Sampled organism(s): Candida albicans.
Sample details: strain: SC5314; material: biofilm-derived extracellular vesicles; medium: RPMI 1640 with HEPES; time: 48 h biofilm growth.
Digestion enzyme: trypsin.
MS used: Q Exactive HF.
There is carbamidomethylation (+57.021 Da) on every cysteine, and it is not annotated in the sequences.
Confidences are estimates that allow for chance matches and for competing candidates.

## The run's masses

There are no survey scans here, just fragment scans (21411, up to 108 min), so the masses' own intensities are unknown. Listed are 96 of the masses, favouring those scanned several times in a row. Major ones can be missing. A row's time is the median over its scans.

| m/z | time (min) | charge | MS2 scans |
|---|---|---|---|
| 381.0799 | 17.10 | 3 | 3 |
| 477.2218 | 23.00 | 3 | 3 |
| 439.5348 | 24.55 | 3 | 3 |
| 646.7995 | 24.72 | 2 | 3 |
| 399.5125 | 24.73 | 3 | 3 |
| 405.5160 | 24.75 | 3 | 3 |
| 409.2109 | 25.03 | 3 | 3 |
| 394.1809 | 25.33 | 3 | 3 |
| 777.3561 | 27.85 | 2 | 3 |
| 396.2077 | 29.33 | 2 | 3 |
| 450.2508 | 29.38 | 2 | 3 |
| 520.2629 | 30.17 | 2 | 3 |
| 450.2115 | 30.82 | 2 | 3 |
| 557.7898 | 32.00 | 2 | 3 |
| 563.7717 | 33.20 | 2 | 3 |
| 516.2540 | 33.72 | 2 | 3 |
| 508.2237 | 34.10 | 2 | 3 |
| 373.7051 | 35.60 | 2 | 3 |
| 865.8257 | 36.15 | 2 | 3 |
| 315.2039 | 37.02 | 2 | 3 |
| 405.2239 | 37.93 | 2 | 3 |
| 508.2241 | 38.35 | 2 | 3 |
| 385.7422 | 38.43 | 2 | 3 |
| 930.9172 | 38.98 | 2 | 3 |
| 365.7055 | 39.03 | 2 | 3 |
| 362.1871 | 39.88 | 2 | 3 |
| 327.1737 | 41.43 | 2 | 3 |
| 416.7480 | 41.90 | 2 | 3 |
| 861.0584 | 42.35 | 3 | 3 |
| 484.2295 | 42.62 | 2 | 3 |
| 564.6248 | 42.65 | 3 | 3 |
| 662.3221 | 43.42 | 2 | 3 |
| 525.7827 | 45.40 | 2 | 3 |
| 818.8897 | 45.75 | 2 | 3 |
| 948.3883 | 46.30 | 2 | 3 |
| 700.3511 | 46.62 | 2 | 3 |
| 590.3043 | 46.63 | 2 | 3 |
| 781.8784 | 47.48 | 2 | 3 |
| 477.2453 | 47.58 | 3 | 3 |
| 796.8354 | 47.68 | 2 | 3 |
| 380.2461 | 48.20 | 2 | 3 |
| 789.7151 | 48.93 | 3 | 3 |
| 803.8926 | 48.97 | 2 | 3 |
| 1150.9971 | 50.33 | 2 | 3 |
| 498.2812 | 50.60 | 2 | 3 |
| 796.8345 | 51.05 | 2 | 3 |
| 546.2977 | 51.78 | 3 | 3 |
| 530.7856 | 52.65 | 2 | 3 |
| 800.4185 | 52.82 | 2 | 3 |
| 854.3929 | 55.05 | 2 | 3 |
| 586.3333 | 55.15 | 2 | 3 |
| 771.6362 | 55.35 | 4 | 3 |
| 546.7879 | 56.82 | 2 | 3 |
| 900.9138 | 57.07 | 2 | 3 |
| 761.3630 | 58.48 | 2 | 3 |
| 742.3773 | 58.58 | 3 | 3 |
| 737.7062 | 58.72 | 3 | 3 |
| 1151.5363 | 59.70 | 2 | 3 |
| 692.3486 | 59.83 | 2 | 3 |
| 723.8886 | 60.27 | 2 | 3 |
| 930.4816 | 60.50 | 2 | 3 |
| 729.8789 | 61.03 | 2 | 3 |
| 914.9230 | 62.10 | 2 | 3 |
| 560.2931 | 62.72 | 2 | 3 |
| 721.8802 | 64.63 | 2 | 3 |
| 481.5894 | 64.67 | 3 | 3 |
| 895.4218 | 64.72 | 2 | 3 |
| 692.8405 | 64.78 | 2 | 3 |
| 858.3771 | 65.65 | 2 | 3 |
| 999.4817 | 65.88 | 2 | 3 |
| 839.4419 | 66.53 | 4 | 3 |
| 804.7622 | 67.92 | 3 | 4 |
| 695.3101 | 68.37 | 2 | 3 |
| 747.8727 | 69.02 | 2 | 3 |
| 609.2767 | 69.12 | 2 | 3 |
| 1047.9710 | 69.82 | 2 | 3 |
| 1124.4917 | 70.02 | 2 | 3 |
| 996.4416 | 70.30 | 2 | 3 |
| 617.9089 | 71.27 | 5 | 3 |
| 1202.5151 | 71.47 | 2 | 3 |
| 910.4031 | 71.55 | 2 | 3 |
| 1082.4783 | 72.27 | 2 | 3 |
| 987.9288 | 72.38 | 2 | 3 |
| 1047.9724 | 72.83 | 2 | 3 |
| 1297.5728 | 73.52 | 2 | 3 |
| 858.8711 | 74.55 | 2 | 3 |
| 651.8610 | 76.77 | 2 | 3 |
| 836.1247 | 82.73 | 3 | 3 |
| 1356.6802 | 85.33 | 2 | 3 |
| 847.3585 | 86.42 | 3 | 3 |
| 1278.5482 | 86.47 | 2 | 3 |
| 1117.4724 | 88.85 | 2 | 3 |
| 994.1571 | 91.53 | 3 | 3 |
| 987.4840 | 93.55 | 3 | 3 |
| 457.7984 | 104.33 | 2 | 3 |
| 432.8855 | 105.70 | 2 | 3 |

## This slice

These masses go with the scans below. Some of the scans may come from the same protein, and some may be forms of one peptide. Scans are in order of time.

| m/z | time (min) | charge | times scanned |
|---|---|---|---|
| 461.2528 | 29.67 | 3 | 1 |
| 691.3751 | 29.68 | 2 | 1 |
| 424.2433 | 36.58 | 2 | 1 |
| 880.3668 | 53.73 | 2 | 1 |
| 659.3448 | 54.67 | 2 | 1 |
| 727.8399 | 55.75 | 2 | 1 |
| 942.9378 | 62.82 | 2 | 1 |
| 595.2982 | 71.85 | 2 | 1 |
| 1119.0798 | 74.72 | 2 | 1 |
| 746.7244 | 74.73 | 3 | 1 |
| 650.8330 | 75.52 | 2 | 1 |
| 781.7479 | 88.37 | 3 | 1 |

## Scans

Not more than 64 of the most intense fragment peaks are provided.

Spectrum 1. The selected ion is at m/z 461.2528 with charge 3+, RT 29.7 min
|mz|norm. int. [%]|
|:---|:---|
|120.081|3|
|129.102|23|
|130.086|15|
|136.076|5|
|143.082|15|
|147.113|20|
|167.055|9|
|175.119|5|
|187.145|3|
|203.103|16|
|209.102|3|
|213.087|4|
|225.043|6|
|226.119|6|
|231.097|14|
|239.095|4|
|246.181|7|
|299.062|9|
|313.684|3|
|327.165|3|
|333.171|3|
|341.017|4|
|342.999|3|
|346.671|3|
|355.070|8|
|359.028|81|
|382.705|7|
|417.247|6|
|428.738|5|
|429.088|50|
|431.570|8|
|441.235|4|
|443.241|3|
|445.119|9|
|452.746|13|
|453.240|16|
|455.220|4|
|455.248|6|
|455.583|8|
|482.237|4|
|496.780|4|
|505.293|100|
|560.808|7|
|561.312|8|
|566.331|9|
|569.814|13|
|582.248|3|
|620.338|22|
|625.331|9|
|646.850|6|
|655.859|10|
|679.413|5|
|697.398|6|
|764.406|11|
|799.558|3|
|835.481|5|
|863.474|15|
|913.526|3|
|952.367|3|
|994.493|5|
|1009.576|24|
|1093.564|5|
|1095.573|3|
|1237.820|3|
Leading candidate: AATEPNERPAVVK [99%]
From: Small ribosomal subunit protein uS19 (RPS15, A0A1D8PK22)
Labelled peaks: 129.102 y1-18, 130.086 y1-17, 143.082 b2, 147.113 y1, 226.119 b3-18, 246.181 y2, 455.248 precursor-18(3+), 455.583 precursor-18(3+) isotope, 496.780 y9-17(2+), 505.293 y9(2+), 560.808 y10-18(2+), 561.312 y10-18(2+) isotope, 569.814 y10(2+), 620.338 y11(2+), 646.850 y12-18(2+), 655.859 y12(2+), 1009.576 y9

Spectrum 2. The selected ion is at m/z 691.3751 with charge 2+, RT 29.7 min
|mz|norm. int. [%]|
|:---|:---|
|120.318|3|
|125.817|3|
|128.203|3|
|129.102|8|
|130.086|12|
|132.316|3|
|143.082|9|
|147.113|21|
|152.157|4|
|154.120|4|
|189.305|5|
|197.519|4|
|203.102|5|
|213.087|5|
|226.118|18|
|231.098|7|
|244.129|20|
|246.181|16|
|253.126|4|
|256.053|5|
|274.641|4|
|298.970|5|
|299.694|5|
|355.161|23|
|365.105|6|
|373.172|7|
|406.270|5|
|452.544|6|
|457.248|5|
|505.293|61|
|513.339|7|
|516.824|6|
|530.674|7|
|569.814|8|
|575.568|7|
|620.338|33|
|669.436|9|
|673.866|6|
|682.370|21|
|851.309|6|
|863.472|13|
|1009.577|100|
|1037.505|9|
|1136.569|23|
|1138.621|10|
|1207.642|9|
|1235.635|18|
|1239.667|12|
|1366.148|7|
Same neutral mass as scan 1, at another charge and at about the same time. The peaks in common include that scan's b2, y1, y2, y9, y9(2+), y10(2+) and y11(2+).
Leading candidate: AATEPNERPAVVK [99%]
From: Small ribosomal subunit protein uS19 (RPS15, A0A1D8PK22)
Labelled peaks: 129.102 y1-18, 130.086 y1-17, 143.082 b2, 147.113 y1, 203.102 int. TE-28, 213.087 int. TE-18, 226.118 b3-18, 231.098 int. TE, 244.129 b3, 246.181 y2, 355.161 b4-18, 373.172 b4, 505.293 y9(2+), 513.339 y5, 569.814 y10(2+), 620.338 y11(2+), 669.436 y6, 682.370 precursor-18(2+), 1009.577 y9, 1037.505 b10, 1136.569 b11, 1138.621 y10, 1207.642 a12, 1235.635 b12, 1239.667 y11

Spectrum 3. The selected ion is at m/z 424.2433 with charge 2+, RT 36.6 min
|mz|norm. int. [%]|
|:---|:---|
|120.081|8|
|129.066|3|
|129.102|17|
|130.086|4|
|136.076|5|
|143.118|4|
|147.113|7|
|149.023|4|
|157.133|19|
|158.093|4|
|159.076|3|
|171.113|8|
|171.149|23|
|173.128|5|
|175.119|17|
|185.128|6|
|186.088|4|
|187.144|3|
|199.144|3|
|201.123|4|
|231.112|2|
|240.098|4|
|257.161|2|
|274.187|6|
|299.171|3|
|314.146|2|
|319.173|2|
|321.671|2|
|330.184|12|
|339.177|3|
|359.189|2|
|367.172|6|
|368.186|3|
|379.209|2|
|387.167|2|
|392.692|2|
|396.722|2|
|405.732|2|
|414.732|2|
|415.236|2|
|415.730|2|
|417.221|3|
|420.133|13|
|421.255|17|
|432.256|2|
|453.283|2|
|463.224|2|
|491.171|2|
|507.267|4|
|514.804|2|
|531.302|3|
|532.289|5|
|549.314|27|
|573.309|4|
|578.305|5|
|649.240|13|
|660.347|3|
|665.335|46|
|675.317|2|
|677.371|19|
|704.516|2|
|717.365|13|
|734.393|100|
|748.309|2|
Leading candidate: IGQQFVR [98%]
From: NAD(P)-binding domain-containing protein (CAALFM_CR00090CA, A0A1D8PRL3)
Labelled peaks: 120.081 imm. F, 143.118 a2, 158.093 y1-17, 171.113 b2, 175.119 y1, 186.088 int. GQ, 257.161 y2-17, 274.187 y2, 299.171 b3, 314.146 int. GQQ, 359.189 y6-17(2+), 415.236 precursor-18(2+), 415.730 precursor-17(2+), 421.255 y3, 531.302 y4-18, 532.289 y4-17, 549.314 y4, 660.347 y5-17, 677.371 y5, 717.365 y6-17, 734.393 y6

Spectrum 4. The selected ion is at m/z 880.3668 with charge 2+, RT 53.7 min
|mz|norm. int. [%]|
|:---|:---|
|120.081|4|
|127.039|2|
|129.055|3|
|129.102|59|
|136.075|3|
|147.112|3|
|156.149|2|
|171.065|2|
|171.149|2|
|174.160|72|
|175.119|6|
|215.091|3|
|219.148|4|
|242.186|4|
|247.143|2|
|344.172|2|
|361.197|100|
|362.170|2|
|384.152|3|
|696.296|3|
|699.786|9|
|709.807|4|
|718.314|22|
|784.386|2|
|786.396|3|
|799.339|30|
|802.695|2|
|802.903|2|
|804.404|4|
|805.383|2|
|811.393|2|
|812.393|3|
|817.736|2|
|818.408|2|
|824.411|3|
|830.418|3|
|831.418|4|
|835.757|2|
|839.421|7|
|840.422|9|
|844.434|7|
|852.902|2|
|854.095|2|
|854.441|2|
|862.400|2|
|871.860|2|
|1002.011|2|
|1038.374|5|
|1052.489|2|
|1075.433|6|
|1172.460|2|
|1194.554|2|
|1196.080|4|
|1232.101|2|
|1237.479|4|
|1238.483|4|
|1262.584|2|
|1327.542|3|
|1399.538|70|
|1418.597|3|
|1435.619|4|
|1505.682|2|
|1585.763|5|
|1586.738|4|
Leading candidate: not identified

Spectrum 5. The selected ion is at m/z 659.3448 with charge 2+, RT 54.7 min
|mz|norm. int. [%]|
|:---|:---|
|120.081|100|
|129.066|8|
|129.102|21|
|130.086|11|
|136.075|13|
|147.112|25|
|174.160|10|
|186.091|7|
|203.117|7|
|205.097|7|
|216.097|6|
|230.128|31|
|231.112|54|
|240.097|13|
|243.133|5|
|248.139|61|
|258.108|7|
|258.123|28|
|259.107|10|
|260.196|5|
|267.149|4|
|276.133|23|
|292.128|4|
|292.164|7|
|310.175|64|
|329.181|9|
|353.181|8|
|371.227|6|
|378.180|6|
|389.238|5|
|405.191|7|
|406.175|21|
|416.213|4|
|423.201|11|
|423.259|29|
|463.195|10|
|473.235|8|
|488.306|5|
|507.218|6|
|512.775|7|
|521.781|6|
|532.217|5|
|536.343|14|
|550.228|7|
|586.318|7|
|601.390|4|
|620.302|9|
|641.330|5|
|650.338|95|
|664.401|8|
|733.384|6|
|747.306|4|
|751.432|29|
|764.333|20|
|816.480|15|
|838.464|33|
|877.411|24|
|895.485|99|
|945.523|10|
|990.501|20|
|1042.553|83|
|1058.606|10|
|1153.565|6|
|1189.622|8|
Leading candidate: QFFGSSQIIYK [99%]
From: Cell wall protein RBT1 (RBT1, Q59TP1)
Labelled peaks: 120.081 imm. F, 129.102 y1-18, 130.086 y1-17, 136.075 imm. Y, 147.112 y1, 205.097 int. FG, 216.097 int. SQ, 248.139 a2, 258.123 b2-18, 259.107 b2-17, 276.133 b2, 292.128 int. FGS, 292.164 y2-18, 310.175 y2, 329.181 int. SQI, 405.191 b3-18, 406.175 b3-17, 416.213 int. SSQI, 423.201 b3, 423.259 y3, 463.195 b4-17, 512.775 y9-18(2+), 521.781 y9(2+), 536.343 y4, 550.228 b5-17, 650.338 precursor-18(2+), 664.401 y5, 751.432 y6, 764.333 b7-18, 838.464 y7, 877.411 b8-18, 895.485 y8, 990.501 b9-18, 1042.553 y9, 1153.565 b10-18, 1189.622 y10

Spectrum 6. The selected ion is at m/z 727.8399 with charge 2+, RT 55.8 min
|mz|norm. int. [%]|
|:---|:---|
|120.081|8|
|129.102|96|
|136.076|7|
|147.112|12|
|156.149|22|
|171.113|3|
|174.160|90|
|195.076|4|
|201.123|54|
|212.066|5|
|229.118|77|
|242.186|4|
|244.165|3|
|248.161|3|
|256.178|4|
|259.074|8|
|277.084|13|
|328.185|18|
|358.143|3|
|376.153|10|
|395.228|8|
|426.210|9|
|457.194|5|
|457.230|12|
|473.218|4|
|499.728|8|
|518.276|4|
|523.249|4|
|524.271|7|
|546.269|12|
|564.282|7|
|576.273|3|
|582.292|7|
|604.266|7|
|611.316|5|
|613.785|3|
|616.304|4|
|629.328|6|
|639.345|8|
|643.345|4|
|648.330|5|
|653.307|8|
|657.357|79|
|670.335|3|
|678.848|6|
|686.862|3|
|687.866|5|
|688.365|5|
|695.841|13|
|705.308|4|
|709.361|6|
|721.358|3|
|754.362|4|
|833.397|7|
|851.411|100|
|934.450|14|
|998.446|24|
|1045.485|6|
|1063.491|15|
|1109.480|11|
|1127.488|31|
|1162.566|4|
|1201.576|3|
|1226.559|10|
Leading candidate: DLVEM(+15.99)PTEEFTK [99%]
From: Small ribosomal subunit protein uS19 (RPS15, A0A1D8PK22)
Labelled peaks: 120.081 imm. F, 129.102 y1-18, 147.112 y1, 201.123 a2, 229.118 b2, 248.161 y2, 259.074 int. EM(+15.99)-18, 277.084 int. EM(+15.99), 328.185 b3, 358.143 int. VEM(+15.99)-18, 376.153 int. VEM(+15.99), 395.228 y3, 426.210 y7(2+), 457.194 int. PTEE, 457.230 b4, 499.728 y8(2+), 524.271 y4, 576.273 a5, 604.266 b5, 613.785 y10(2+), 653.307 y5, 695.841 precursor-64(2+), 705.308 int. PTEEFT, 754.362 y6, 833.397 y7-18, 851.411 y7, 934.450 y8-64, 998.446 y8, 1063.491 y9-64, 1109.480 y9-18, 1127.488 y9, 1162.566 y10-64, 1226.559 y10

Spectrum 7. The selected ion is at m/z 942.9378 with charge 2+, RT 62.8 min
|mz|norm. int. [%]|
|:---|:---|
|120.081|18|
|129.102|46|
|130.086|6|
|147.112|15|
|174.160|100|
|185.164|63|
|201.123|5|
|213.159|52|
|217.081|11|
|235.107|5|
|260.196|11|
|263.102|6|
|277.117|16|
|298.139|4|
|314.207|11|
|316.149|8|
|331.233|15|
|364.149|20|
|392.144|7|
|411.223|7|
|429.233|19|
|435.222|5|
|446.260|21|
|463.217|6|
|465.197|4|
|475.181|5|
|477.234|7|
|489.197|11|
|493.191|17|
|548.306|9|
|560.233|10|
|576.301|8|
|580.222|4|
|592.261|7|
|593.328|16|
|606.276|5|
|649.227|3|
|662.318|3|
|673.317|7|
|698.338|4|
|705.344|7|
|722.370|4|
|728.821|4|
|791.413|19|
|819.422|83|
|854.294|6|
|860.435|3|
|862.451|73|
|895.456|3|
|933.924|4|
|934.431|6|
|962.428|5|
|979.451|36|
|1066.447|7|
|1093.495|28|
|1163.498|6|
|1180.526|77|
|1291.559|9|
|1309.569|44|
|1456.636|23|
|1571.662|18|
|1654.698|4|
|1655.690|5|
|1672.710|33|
Leading candidate: IVTDFESNCPEFDAIK [99%]
From: Cell wall protein RBT1 (RBT1, Q59TP1)
Labelled peaks: 120.081 imm. F, 129.102 y1-18, 130.086 y1-17, 147.112 y1, 185.164 a2, 201.123 int. VT, 213.159 b2, 217.081 int. TD, 235.107 int. DF-28, 260.196 y2, 263.102 int. DF, 277.117 int. FE, 298.139 int. VTD-18, 314.207 b3, 316.149 int. VTD, 331.233 y3, 364.149 int. TDF, 392.144 int. DFE, 411.223 b4-18, 429.233 b4, 446.260 y4, 463.217 int. VTDF, 489.197 int. PEFD, 493.191 int. TDFE, 548.306 a5, 560.233 int. PEFDA, 576.301 b5, 593.328 y5, 673.317 int. PEFDAI, 705.344 b6, 722.370 y6, 728.821 y12(2+), 819.422 y7, 933.924 precursor-18(2+), 934.431 precursor-18(2+) isotope, 962.428 y8-17, 979.451 y8, 1066.447 b9, 1093.495 y9, 1163.498 b10, 1180.526 y10, 1291.559 y11-18, 1309.569 y11, 1456.636 y12, 1571.662 y13, 1654.698 y14-18, 1655.690 y14-17, 1672.710 y14

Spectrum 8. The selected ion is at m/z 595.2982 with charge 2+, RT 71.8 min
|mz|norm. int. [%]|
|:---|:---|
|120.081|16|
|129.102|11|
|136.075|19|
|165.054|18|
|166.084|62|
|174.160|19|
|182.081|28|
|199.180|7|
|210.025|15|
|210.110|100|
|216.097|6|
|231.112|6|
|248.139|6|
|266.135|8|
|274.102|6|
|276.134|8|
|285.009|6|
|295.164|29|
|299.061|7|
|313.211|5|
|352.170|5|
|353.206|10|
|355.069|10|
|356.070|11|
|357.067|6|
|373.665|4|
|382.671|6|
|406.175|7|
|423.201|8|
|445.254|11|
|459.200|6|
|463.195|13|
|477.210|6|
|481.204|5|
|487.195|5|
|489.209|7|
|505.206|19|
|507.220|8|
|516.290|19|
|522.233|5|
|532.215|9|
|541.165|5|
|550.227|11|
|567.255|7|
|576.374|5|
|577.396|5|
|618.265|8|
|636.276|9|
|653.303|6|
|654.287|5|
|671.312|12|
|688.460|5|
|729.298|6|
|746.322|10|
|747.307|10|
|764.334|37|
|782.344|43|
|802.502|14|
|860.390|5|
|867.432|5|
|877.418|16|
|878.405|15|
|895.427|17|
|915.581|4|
Against scan 5, the neutral mass is about 128.09 Da lighter. The peaks in common include that scan's b2 and b3. Moved by the same mass: scan 5's y2 to 182.081 (y1 here), y3 to 295.164 (y2 here).
Leading candidate: QFFGSSQIIY [99%]
From: Cell wall protein RBT1 (RBT1, Q59TP1)
Labelled peaks: 120.081 imm. F, 136.075 imm. Y, 182.081 y1, 248.139 a2, 276.134 b2, 295.164 y2, 406.175 b3-17, 423.201 b3, 463.195 b4-17, 550.227 b5-17, 567.255 b5, 636.276 b6-18, 654.287 b6, 764.334 b7-18, 782.344 b7, 867.432 a8, 877.418 b8-18, 878.405 b8-17, 895.427 b8

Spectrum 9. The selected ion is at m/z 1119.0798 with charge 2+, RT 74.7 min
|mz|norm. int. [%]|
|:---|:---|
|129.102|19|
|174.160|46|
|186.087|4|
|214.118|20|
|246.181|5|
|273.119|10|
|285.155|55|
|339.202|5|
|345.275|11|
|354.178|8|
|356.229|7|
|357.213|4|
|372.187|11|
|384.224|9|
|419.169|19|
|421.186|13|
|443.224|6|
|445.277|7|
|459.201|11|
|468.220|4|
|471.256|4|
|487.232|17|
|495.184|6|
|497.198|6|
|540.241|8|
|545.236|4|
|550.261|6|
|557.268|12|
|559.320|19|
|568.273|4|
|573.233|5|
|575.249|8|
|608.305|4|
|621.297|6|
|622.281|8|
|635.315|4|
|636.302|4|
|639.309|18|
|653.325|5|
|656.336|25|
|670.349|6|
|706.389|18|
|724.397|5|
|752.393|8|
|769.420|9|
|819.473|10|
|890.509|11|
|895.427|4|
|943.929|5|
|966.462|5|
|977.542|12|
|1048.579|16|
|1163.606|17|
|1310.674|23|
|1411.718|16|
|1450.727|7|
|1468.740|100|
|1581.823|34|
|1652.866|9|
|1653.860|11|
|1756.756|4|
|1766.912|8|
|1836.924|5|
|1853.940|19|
Leading candidate: VNAVSNAIGTFDASALFNAQVK [99%]
From: Cell wall protein RBT1 (RBT1, Q59TP1)
Labelled peaks: 129.102 y1-18, 186.087 int. NA, 214.118 b2, 246.181 y2, 273.119 int. SNA, 285.155 b3, 356.229 y3-18, 357.213 y3-17, 372.187 int. NAVS, 384.224 b4, 445.277 y4, 471.256 b5, 559.320 y5, 568.273 b6-17, 639.309 b7-17, 656.336 b7, 706.389 y6, 752.393 b8-17, 769.420 b8, 819.473 y7, 890.509 y8, 977.542 y9, 1048.579 y10, 1163.606 y11, 1310.674 y12, 1411.718 y13, 1450.727 y14-18, 1468.740 y14, 1581.823 y15, 1652.866 y16, 1653.860 y16 isotope, 1766.912 y17, 1836.924 y18-17, 1853.940 y18

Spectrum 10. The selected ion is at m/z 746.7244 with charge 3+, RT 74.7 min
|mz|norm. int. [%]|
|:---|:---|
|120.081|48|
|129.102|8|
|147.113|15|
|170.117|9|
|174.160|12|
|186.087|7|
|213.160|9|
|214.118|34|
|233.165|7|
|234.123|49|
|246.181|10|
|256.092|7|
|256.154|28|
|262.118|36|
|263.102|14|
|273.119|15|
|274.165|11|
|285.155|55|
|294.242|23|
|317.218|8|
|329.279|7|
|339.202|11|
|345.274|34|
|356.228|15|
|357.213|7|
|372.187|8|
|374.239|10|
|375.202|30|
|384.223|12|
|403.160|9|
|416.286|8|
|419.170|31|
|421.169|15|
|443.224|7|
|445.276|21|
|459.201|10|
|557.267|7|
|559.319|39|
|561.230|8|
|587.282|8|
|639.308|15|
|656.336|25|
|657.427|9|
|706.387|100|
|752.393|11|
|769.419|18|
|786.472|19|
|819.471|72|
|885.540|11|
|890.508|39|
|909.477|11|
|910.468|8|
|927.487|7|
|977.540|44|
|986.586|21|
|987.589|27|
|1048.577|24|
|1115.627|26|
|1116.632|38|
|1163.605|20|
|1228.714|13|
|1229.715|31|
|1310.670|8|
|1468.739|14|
Leading candidate: VNAVSNAIGTFDASALFNAQVK at M+1 [99%]
From: Cell wall protein RBT1 (RBT1, Q59TP1)
Labelled peaks: 120.081 imm. F, 129.102 y1-18, 147.113 y1, 186.087 int. NA, 214.118 b2, 234.123 int. FN-28, 246.181 y2, 262.118 int. FN, 263.102 int. FD, 273.119 int. SNA, 285.155 b3, 356.228 y3-18, 357.213 y3-17, 372.187 int. NAVS, 374.239 y3, 375.202 int. LFN, 384.223 b4, 421.169 int. GTFD, 445.276 y4, 559.319 y5, 639.308 b7-17, 656.336 b7, 706.387 y6, 752.393 b8-17, 769.419 b8, 819.471 y7, 890.508 y8, 909.477 b10-18, 910.468 b10-17, 927.487 b10, 977.540 y9, 1048.577 y10, 1163.605 y11, 1310.670 y12, 1468.739 y14

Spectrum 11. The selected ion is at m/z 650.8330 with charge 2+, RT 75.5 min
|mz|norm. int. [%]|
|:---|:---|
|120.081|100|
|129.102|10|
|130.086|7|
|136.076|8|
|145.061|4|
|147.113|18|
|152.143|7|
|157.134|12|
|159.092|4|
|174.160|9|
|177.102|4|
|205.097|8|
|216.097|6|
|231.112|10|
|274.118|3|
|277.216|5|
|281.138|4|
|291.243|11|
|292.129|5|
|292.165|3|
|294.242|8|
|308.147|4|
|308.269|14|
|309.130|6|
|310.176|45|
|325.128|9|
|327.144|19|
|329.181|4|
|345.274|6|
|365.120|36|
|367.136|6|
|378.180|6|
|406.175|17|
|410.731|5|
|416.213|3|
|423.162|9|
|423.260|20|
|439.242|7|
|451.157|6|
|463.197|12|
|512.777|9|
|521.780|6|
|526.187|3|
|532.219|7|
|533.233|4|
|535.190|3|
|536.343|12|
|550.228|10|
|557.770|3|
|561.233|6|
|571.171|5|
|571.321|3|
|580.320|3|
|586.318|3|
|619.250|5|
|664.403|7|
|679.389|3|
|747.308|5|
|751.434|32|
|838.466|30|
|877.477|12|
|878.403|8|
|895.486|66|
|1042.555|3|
Against scan 5, this peptide measures about 17.02 Da lighter. Shared peaks include that scan's y3, y4, y5, y6, y7, y8, y9 and y9(2+). Shifted by that mass: that scan's b3 to 406.175.
Leading candidate: (-17.03)-QFFGSSQIIYK [99%]
From: Cell wall protein RBT1 (RBT1, Q59TP1)
Labelled peaks: 120.081 imm. F, 129.102 y1-18, 130.086 y1-17, 136.076 imm. Y, 145.061 int. GS, 147.113 y1, 177.102 int. FG-28, 205.097 int. FG, 216.097 int. SQ, 231.112 a2, 274.118 int. FGS-18, 292.129 int. FGS, 292.165 y2-18, 310.176 y2, 329.181 int. SQI, 378.180 a3, 406.175 b3, 410.731 y7-18(2+), 416.213 int. SSQI, 423.260 y3, 439.242 y8-18(2+), 463.197 b4, 512.777 y9-18(2+), 521.780 y9(2+), 532.219 b5-18, 536.343 y4, 550.228 b5, 619.250 b6-18, 664.403 y5, 747.308 b7-18, 751.434 y6, 838.466 y7, 877.477 y8-18, 878.403 b8, 895.486 y8, 1042.555 y9

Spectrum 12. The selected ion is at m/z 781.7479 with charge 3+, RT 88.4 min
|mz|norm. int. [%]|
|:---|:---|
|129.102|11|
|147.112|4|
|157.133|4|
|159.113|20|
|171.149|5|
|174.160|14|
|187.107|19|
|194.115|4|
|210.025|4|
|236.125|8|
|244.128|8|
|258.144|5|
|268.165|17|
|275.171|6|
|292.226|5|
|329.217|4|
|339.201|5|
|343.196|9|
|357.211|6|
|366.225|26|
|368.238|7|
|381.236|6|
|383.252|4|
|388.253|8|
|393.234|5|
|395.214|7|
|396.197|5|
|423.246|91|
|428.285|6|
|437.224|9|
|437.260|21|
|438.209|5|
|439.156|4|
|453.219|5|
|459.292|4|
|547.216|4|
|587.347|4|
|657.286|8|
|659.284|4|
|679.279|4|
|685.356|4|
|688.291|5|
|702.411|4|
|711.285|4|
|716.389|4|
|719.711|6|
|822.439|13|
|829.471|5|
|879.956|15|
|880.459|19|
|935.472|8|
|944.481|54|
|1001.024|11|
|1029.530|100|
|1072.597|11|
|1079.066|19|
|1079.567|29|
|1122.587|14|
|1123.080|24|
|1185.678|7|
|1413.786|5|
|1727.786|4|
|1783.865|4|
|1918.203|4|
Leading candidate: VSVGIEDTEDLLKDIEQALQK [99%]
From: cystathionine gamma-lyase (CYS3, Q5A362)
Labelled peaks: 129.102 y1-18, 147.112 y1, 159.113 a2, 187.107 b2, 244.128 int. KD, 258.144 y2-17, 268.165 b3-18, 275.171 y2, 343.196 b4, 357.211 int. LKD, 388.253 y3, 459.292 y4, 587.347 y5, 716.389 y6, 719.711 y19(3+), 822.439 y14(2+), 829.471 y7, 879.956 y15(2+), 880.459 y15(2+) isotope, 935.472 y16-18(2+), 944.481 y16(2+), 1001.024 y17(2+), 1029.530 y18(2+), 1072.597 y9, 1079.066 y19(2+), 1079.567 y19(2+) isotope, 1122.587 y20(2+), 1123.080 y20(2+) isotope, 1185.678 y10, 1413.786 y12

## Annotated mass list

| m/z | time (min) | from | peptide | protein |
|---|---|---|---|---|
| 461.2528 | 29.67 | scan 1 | AATEPNERPAVVK | RPS15 |
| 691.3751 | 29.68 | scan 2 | AATEPNERPAVVK | RPS15 |
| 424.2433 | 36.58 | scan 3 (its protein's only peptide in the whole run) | IGQQFVR | NAD(P)-binding domain-containing protein (A0A1D8PRL3) (rests on one peptide) |
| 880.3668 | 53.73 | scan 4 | unlabelled | - |
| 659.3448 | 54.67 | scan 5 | QFFGSSQIIYK | RBT1 |
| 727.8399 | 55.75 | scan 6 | DLVEM(+15.99)PTEEFTK | RPS15 |
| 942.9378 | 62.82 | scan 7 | IVTDFESNCPEFDAIK | RBT1 |
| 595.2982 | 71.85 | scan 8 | QFFGSSQIIY | RBT1 |
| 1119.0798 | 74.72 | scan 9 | VNAVSNAIGTFDASALFNAQVK | RBT1 |
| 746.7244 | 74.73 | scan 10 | VNAVSNAIGTFDASALFNAQVK at M+1 | RBT1 |
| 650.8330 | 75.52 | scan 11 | (-17.03)-QFFGSSQIIYK | RBT1 |
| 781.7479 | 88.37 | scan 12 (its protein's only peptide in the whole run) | VSVGIEDTEDLLKDIEQALQK | CYS3 (rests on one peptide) |

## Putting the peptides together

- Scans 1, 2 and 6: 2 peptides of Small ribosomal subunit protein uS19 (RPS15, A0A1D8PK22). These scans cover residues 24-35 and 65-77 of its 142 residues.
- Scans 5, 7, 8, 9, 10 and 11: 4 peptides of Cell wall protein RBT1 (RBT1, Q59TP1). These scans cover residues 172-220 of its 721 residues.